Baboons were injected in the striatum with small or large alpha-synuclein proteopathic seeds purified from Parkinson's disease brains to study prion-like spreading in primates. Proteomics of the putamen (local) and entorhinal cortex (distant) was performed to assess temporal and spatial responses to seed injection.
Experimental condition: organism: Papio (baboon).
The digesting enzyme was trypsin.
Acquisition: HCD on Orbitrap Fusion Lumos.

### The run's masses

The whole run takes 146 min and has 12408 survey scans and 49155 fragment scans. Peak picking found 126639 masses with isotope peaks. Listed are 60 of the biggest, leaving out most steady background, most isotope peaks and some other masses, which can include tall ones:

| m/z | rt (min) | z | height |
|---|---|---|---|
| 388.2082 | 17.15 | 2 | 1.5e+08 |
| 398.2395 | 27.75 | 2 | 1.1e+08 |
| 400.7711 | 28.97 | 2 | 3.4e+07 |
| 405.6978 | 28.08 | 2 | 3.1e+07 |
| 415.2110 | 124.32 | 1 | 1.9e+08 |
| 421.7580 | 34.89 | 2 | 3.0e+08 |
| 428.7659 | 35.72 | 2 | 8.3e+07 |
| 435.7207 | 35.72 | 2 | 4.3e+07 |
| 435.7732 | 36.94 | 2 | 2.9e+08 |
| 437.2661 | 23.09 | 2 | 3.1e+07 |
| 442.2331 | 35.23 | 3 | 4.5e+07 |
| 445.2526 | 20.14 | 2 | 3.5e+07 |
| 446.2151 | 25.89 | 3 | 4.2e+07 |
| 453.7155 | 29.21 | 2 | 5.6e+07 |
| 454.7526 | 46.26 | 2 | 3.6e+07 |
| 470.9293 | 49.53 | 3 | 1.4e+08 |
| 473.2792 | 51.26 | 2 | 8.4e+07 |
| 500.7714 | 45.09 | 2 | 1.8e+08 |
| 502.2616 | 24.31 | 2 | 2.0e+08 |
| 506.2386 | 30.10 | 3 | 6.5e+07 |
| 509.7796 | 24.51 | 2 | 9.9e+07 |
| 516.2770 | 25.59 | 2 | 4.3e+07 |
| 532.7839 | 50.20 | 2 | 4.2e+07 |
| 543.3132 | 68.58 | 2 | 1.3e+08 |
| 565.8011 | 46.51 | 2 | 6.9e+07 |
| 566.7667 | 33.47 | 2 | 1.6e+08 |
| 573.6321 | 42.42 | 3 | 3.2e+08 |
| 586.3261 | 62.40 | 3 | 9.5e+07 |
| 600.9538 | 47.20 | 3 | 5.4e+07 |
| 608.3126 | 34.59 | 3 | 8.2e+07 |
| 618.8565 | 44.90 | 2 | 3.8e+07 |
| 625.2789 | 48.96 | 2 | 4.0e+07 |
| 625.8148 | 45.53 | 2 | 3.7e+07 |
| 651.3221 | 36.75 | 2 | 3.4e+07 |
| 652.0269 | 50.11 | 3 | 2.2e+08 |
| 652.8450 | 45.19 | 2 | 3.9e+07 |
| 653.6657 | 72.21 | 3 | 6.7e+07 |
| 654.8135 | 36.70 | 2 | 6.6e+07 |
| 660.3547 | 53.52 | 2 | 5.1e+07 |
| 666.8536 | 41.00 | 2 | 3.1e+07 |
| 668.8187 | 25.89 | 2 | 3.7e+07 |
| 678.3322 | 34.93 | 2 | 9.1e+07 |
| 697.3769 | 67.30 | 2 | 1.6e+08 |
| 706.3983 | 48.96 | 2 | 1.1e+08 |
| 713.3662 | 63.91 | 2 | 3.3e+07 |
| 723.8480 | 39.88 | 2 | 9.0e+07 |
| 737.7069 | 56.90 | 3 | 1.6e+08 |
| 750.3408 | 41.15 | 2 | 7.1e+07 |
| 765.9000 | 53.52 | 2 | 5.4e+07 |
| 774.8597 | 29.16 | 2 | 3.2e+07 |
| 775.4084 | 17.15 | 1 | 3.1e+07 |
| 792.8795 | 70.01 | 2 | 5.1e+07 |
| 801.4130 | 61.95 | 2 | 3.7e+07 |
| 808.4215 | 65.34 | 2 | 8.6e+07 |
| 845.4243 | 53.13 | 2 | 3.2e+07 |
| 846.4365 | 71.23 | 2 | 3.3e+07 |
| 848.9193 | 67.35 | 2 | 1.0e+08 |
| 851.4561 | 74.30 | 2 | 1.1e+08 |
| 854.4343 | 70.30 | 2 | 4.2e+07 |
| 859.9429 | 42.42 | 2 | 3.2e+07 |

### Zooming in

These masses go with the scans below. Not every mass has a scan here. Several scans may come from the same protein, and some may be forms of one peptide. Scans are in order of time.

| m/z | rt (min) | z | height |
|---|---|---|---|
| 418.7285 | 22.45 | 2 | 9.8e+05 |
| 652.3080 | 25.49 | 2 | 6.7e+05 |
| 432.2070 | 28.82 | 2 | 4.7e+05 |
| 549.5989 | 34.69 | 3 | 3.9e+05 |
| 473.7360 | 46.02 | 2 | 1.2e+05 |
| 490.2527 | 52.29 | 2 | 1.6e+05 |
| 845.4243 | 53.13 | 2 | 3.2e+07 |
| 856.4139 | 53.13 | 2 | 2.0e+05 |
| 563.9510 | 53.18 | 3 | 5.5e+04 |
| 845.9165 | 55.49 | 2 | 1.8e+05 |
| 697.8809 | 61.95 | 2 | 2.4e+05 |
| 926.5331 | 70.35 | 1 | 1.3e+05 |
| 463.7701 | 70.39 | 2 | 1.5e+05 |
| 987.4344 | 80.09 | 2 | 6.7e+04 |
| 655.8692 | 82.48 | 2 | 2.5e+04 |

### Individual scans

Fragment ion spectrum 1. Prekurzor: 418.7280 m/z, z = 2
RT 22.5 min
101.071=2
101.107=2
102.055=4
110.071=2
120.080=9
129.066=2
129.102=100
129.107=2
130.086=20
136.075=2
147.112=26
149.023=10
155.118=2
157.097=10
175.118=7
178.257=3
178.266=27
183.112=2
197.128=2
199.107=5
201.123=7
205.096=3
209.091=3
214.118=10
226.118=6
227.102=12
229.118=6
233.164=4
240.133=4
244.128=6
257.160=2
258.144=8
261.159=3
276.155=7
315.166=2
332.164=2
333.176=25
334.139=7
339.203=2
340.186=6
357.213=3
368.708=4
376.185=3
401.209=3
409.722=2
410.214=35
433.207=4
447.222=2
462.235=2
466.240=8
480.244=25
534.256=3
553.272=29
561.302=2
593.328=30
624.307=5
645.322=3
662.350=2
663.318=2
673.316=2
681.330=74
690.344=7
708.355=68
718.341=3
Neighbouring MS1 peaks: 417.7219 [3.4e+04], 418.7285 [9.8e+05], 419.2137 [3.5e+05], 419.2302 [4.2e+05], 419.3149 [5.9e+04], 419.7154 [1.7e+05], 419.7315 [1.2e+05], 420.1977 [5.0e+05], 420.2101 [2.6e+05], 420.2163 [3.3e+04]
Peak assignments: {"147.11": "y1+", "276.16": "y2+", "333.18": "y3+", "480.24": "y4+", "593.33": "y5+", "708.36": "y6+", "244.13": "b2+", "357.21": "b3+", "561.30": "b5+", "690.34": "b6+", "129.10": "y1-H2O+", "130.09": "y1-NH3+", "258.14": "y2-H2O+", "315.17": "y3-H2O+", "462.24": "y4-H2O+", "226.12": "b2-H2O+", "227.10": "b2-NH3+", "339.20": "b3-H2O+", "340.19": "b3-NH3+", "673.32": "b6-NH3+", "101.11": "a1+", "662.35": "a6+", "409.72": "precursor-H2O++", "410.21": "precursor-NH3++", "201.12": "internal-DL-CO", "205.10": "internal-FG", "229.12": "internal-DL", "233.16": "internal-LF-CO", "261.16": "internal-LF", "334.14": "internal-FGE", "376.19": "internal-DLF", "433.21": "internal-DLFG", "447.22": "internal-LFGE", "102.06": "imm. E", "120.08": "imm. F"}
Ranking:
* KDLFGEK [very high, 99%]
Apparently also in the isolation window: GVGASGSFR/2 at m/z 419.21, with b2+ 157.10, y1+ 175.12, b3+ 214.12, y4+ 466.24, y5+ 553.27, y6+ 624.31, y7+ 681.33

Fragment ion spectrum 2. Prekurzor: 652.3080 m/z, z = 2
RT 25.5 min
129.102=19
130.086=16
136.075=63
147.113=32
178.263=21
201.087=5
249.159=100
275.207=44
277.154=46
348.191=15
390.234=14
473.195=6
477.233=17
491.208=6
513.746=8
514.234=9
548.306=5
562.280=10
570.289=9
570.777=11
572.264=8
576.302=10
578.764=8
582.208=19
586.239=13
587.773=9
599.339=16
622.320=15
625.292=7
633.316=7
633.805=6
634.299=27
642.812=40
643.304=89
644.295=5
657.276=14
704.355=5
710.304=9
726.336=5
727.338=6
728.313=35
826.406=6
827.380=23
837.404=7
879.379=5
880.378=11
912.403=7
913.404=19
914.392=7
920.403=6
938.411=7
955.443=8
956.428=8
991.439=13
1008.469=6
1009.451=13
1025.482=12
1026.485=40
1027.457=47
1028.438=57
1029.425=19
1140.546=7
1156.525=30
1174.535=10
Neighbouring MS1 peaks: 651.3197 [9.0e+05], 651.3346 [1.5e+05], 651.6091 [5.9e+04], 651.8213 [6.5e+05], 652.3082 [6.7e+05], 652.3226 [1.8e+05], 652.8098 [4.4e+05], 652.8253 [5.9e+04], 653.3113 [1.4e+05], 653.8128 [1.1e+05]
Peak assignments: {"147.11": "y1+", "275.21": "y2+", "390.23": "y3+", "586.24": "y5+", "657.28": "y6+", "728.31": "y7+", "827.38": "y8+", "956.43": "y9+", "1027.46": "y10+", "514.23": "y10++", "1140.55": "y11+", "570.78": "y11++", "277.15": "b2+", "348.19": "b3+", "477.23": "b4+", "576.30": "b5+", "129.10": "y1-H2O+", "130.09": "y1-NH3+", "710.30": "y7-H2O+", "938.41": "y9-H2O+", "1009.45": "y10-H2O+", "249.16": "a2+", "548.31": "a5+", "643.30": "precursor-H2O++", "201.09": "internal-AE", "136.08": "imm. Y"}
Ranking:
* YLAEVAAGDDKK + an aluminium ion in place of three protons (+23.958 Da) (site open) [high, 90%]

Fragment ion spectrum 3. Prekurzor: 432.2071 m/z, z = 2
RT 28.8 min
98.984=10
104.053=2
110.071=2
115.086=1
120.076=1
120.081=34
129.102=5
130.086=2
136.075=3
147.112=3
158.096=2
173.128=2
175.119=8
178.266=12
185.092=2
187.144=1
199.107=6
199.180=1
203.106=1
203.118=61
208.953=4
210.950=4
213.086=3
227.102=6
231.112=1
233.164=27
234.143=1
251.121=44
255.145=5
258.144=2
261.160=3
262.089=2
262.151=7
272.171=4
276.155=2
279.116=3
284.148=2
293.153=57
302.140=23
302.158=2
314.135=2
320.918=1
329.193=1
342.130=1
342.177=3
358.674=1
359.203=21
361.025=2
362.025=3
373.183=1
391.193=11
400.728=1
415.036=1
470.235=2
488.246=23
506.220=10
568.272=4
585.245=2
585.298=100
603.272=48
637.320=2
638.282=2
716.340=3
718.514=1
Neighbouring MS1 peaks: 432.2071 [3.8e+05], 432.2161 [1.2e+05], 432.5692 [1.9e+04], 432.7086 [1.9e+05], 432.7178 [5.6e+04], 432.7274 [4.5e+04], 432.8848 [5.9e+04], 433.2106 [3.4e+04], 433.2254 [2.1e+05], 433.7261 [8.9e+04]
Peak assignments: {"175.12": "y1+", "272.17": "y2+", "359.20": "y3+", "488.25": "y4+", "585.30": "y5+", "293.15": "y5++", "716.34": "y6+", "358.67": "y6++", "279.12": "b2+", "255.15": "y2-NH3+", "342.18": "y3-NH3+", "470.24": "y4-H2O+", "568.27": "y5-NH3+", "284.15": "y5-H2O++", "251.12": "a2+", "185.09": "internal-SP", "199.11": "internal-PE-CO", "227.10": "internal-PE", "314.14": "internal-PES", "104.05": "imm. M", "120.08": "imm. F"}
Ranking:
* FMPESPR [very high, 99%]

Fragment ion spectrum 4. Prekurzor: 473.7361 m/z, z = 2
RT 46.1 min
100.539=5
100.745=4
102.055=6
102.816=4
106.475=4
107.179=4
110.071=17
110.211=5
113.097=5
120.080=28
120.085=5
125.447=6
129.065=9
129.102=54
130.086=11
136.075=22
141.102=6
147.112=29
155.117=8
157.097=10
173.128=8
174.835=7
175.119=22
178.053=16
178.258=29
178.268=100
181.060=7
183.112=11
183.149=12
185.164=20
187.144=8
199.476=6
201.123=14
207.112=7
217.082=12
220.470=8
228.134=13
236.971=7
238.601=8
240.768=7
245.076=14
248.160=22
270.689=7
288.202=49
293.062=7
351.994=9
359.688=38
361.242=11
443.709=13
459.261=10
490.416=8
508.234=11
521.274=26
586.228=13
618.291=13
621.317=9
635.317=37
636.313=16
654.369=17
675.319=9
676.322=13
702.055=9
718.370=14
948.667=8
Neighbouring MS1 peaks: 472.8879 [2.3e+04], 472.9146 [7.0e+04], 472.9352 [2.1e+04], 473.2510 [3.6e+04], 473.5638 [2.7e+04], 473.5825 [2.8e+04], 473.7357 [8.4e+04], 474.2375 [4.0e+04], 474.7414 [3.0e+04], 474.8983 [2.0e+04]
Peak assignments: {"147.11": "y1+", "248.16": "y2+", "361.24": "y3+", "521.27": "y4+", "635.32": "y5+", "586.23": "b5+", "129.10": "y1-H2O+", "130.09": "y1-NH3+", "618.29": "y5-NH3+", "181.06": "b2-H2O+"}
Ranking:
* [Gln->pyro-Glu]-QSLNC[Carbamidomethyl]LTK [very high, 99%]

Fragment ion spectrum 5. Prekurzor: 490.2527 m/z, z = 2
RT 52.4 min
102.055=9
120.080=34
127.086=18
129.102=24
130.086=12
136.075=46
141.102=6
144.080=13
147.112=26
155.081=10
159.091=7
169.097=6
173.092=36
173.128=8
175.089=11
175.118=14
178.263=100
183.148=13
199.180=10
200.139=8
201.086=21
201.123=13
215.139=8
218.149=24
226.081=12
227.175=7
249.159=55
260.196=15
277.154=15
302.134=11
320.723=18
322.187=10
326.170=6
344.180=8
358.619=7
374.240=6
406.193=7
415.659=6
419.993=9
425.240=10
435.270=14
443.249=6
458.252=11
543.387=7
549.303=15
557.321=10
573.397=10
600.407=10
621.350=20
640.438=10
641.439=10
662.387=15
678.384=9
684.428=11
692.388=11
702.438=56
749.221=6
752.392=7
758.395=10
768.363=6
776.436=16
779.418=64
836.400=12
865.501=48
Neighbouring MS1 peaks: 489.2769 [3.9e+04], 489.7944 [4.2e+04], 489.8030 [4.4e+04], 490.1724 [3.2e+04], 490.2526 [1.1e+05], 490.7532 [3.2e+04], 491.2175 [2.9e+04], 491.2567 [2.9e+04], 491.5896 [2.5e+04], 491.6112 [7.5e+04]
Peak assignments: {"175.12": "y1+", "322.19": "y2+", "435.27": "y3+", "621.35": "y4+", "692.39": "y5+", "779.42": "y6+", "201.09": "b2+", "173.09": "a2+", "102.06": "imm. E", "120.08": "imm. F", "159.09": "imm. W"}
Ranking:
* AESAWLFR [very high, 99%]

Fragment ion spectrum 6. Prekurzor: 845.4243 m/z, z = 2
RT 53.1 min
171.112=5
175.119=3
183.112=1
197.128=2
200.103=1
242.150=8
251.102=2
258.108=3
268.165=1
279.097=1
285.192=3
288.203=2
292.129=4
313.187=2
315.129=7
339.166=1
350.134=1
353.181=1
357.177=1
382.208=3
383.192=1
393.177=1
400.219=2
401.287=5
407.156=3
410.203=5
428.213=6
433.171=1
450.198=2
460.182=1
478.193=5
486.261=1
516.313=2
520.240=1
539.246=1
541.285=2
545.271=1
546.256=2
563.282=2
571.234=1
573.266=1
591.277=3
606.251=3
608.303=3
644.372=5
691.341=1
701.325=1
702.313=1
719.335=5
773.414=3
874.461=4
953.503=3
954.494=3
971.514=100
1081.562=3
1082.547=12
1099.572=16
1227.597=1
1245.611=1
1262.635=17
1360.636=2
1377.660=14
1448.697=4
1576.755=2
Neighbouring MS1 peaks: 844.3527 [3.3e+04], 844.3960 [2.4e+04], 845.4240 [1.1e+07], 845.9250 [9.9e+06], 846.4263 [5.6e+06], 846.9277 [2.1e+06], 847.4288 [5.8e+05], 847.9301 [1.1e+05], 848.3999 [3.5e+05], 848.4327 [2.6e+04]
Peak assignments: {"175.12": "y1+", "288.20": "y2+", "401.29": "y3+", "516.31": "y4+", "644.37": "y5+", "773.41": "y6+", "874.46": "y7+", "971.51": "y8+", "486.26": "y8++", "1099.57": "y9+", "1262.64": "y10+", "1377.66": "y11+", "1448.70": "y12+", "1576.76": "y14+", "171.11": "b2+", "242.15": "b3+", "313.19": "b4+", "428.21": "b5+", "591.28": "b6+", "719.34": "b7+", "953.50": "y8-H2O+", "954.49": "y8-NH3+", "1081.56": "y9-H2O+", "1082.55": "y9-NH3+", "541.29": "y9-H2O++", "1245.61": "y10-NH3+", "1360.64": "y11-NH3+", "410.20": "b5-H2O+", "573.27": "b6-H2O+", "701.33": "b7-H2O+", "702.31": "b7-NH3+", "285.19": "a4+", "400.22": "a5+", "563.28": "a6+", "691.34": "a7+", "200.10": "internal-GAA", "251.10": "internal-DY-CO", "258.11": "internal-EQ", "279.10": "internal-DY", "292.13": "internal-YQ", "315.13": "internal-GAAD", "350.13": "internal-ADY", "357.18": "internal-QDI", "407.16": "internal-DYQ", "478.19": "internal-ADYQ", "571.23": "internal-PTEQD"}
Ranking:
* IGAADYQPTEQDILR [very high, 99%]

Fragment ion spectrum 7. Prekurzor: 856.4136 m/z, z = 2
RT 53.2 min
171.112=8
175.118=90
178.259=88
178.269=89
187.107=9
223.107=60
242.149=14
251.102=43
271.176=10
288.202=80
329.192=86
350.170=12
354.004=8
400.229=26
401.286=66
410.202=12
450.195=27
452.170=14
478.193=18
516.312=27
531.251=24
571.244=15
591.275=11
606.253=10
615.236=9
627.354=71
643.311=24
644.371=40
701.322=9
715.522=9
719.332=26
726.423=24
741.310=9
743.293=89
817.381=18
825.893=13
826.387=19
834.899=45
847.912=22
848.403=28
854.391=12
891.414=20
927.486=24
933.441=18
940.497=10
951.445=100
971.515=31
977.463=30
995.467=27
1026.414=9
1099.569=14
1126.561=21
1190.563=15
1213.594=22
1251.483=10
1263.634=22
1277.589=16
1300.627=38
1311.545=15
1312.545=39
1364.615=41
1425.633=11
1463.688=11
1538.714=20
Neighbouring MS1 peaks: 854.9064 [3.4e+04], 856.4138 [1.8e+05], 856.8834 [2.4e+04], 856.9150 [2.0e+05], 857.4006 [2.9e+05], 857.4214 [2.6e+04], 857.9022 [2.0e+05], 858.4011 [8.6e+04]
Against scan 6, this peptide measures about 21.98 Da heavier. Shared peaks include that scan's b3+, y1+, y2+, y3+, y4+, y5+, y8+ and y9+. Moved by the same mass: scan 6's b5+ to 450.20, b7+ to 741.31.
Peak assignments: {"175.12": "y1+", "288.20": "y2+", "401.29": "y3+", "516.31": "y4+", "644.37": "y5+", "971.52": "y8+", "1099.57": "y9+", "171.11": "b2+", "242.15": "b3+", "450.20": "b5+", "741.31": "b7+", "1311.55": "b12+", "271.18": "y2-NH3+"}
Ranking:
* IGAADYQPTEQDILR with a sodium ion in place of a proton (+21.982 Da) (unlocalised) [high, 90%]

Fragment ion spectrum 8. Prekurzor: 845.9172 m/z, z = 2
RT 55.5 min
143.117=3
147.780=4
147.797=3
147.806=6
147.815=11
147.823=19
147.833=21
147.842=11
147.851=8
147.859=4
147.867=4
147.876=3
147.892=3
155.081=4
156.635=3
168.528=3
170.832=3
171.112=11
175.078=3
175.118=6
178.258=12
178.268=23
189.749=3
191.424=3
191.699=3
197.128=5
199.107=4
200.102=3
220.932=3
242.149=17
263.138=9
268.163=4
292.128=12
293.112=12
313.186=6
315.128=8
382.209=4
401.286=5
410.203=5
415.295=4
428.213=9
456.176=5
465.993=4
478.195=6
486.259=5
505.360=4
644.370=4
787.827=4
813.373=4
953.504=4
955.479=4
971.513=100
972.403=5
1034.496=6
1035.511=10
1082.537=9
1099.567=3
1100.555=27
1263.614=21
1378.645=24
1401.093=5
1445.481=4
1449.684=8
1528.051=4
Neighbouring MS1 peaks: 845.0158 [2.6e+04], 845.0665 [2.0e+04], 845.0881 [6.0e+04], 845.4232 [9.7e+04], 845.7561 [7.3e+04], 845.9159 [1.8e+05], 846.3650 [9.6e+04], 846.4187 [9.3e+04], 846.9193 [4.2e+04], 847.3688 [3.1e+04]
Against scan 6, the neutral mass is about 0.99 Da heavier. The peaks in common include that scan's b3+, b4+, b5+, y1+, y3+, y5+, y8+ and y8++. Moved by the same mass: scan 6's y9+ to 1100.56, y10+ to 1263.61, y11+ to 1378.65, y12+ to 1449.68.
Peak assignments: {"175.12": "y1+", "401.29": "y3+", "644.37": "y5+", "971.51": "y8+", "486.26": "y8++", "1100.56": "y9+", "1263.61": "y10+", "1378.65": "y11+", "1449.68": "y12+", "171.11": "b2+", "242.15": "b3+", "313.19": "b4+", "428.21": "b5+", "953.50": "y8-H2O+", "1082.54": "y9-H2O+", "410.20": "b5-H2O+", "143.12": "a2+", "199.11": "internal-PT", "200.10": "internal-GAA", "293.11": "internal-YQ[Deamidated]", "315.13": "internal-GAAD"}
Ranking:
* IGAADYQ[Deamidated]PTEQDILR [very high, 99%]

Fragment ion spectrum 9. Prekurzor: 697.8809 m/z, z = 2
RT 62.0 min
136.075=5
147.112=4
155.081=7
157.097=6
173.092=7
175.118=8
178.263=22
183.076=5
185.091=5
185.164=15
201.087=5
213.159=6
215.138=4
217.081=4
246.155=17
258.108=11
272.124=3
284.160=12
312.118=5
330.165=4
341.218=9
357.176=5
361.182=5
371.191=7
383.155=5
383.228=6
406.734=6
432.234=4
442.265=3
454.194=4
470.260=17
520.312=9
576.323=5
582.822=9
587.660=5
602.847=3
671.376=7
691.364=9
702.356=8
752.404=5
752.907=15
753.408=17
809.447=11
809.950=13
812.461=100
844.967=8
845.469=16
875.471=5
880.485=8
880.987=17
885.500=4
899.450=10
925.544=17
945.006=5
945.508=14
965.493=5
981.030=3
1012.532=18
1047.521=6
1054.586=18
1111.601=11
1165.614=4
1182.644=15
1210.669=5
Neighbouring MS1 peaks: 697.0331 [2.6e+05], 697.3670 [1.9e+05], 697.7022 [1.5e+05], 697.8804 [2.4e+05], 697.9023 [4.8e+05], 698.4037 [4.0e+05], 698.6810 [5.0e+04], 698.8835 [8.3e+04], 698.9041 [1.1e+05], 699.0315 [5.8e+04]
Peak assignments: {"147.11": "y1+", "520.31": "y4+", "899.45": "y7+", "1012.53": "y8+", "1111.60": "y9+", "1210.67": "y10+", "185.09": "b2+", "284.16": "b3+", "383.23": "b4+", "157.10": "a2+", "136.08": "imm. Y"}
Ranking:
* SPVVIDYTPYLK [high, 90%]
Apparently also in the isolation window: IVQELPQLLDAR/2 at m/z 697.90, with y1+ 175.12, b2+ 213.16, y2+ 246.16, b3+ 341.22, y3+ 361.18, b4+ 470.26, y7+ 812.46, y8+ 925.54, y9+ 1054.59, y10+ 1182.64

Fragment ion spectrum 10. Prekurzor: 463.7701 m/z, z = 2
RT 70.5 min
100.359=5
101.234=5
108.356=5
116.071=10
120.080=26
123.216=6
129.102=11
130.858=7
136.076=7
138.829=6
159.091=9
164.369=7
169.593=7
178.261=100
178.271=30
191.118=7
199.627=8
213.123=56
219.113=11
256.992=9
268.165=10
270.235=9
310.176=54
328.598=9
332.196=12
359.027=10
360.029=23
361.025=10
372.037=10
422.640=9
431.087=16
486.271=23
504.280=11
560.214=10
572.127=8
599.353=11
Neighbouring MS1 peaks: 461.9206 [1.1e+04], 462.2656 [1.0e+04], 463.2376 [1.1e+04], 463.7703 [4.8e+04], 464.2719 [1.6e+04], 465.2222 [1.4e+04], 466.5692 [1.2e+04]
Peak assignments: {"116.07": "y1+", "213.12": "y2+", "310.18": "y3+", "219.11": "b2+", "332.20": "b3+", "504.28": "b5+", "486.27": "b5-H2O+", "599.35": "b6-H2O+", "191.12": "a2+", "120.08": "imm. F"}
Ranking:
* FAIATLPPP [very high, 99%]

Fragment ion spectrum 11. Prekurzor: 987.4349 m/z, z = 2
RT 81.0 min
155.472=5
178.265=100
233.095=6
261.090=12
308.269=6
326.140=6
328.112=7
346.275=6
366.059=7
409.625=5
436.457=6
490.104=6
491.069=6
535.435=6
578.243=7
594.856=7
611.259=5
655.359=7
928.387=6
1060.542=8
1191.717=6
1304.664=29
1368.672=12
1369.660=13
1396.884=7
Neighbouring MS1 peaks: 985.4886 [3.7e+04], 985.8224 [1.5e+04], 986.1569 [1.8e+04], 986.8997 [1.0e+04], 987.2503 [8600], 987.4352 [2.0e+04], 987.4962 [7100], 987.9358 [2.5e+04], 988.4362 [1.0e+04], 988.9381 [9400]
Peak assignments: {"611.26": "y5+", "1368.67": "y12+", "261.09": "b2+", "1060.54": "y10-CH4SO+", "1304.66": "y12-CH4SO+", "233.10": "a2+"}
Ranking:
* MEDTEPFSAELLSAM[Oxidation]MR [very low, 30%]
* MEDTEPFSAELLSAMM[Oxidation]R [very low, 30%]

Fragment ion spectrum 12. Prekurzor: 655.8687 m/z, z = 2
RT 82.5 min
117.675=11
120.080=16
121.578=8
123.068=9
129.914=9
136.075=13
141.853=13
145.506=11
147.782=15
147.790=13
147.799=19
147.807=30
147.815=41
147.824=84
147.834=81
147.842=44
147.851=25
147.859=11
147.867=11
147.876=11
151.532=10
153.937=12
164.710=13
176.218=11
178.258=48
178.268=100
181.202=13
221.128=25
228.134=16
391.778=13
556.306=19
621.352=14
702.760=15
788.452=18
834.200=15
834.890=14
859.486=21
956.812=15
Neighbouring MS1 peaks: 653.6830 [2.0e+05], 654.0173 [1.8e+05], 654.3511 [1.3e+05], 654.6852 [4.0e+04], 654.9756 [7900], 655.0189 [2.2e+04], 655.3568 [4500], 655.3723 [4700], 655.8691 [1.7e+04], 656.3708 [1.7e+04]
Peak assignments: {"788.45": "y7+", "859.49": "y8+"}
Ranking:
* [Gln->pyro-Glu]-QLVQALQASLEK [low, 55%]

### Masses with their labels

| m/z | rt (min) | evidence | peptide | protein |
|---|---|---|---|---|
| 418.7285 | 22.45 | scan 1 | KDLFGEK | Guanine nucleotide-binding protein G(o) subunit alpha (A0A2I3MEU8) |
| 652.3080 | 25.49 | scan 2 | YLAEVAAGDDKK with an aluminium ion in place of three protons (+23.958 Da) (unlocalised) | 14-3-3 domain-containing protein (A0A096NQ71) |
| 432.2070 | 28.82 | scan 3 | FMPESPR | SV2B |
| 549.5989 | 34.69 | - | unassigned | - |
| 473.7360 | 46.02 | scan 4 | [Gln->pyro-Glu]-QSLNC[Carbamidomethyl]LTK | LANCL1 |
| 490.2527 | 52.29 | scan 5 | AESAWLFR | SLC9A6 |
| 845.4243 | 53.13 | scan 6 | IGAADYQPTEQDILR | Guanine nucleotide-binding protein G(o) subunit alpha (A0A2I3MEU8) |
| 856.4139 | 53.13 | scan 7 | IGAADYQPTEQDILR + a sodium ion in place of a proton (+21.982 Da) (site open) | Guanine nucleotide-binding protein G(o) subunit alpha (A0A2I3MEU8) |
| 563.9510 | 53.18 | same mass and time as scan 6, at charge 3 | IGAADYQPTEQDILR | Guanine nucleotide-binding protein G(o) subunit alpha (A0A2I3MEU8) |
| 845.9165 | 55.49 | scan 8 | IGAADYQ[Deamidated]PTEQDILR | Guanine nucleotide-binding protein G(o) subunit alpha (A0A2I3MEU8) |
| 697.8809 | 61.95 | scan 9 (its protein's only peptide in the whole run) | SPVVIDYTPYLK | RUNDC3A (rests on one peptide) |
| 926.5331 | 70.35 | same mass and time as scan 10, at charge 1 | FAIATLPPP | PSMB6 |
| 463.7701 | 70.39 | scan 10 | FAIATLPPP | PSMB6 |
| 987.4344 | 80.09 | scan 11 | MEDTEPFSAELLSAM[Oxidation]MR (only a guess) | Guanine nucleotide-binding protein G(o) subunit alpha (A0A2I3MEU8), if the peptide is right |
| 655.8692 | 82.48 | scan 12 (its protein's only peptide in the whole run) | [Gln->pyro-Glu]-QLVQALQASLEK (uncertain) | GOLGA3, if the peptide is right (rests on one peptide) |

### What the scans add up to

- Scans 1, 6, 7 and 8: 2 peptides of Guanine nucleotide-binding protein G(o) subunit alpha (A0A2I3MEU8, Papio anubis). These scans cover residues 163-177 and 272-278 of its 354 residues. Scan 11 may belong here too.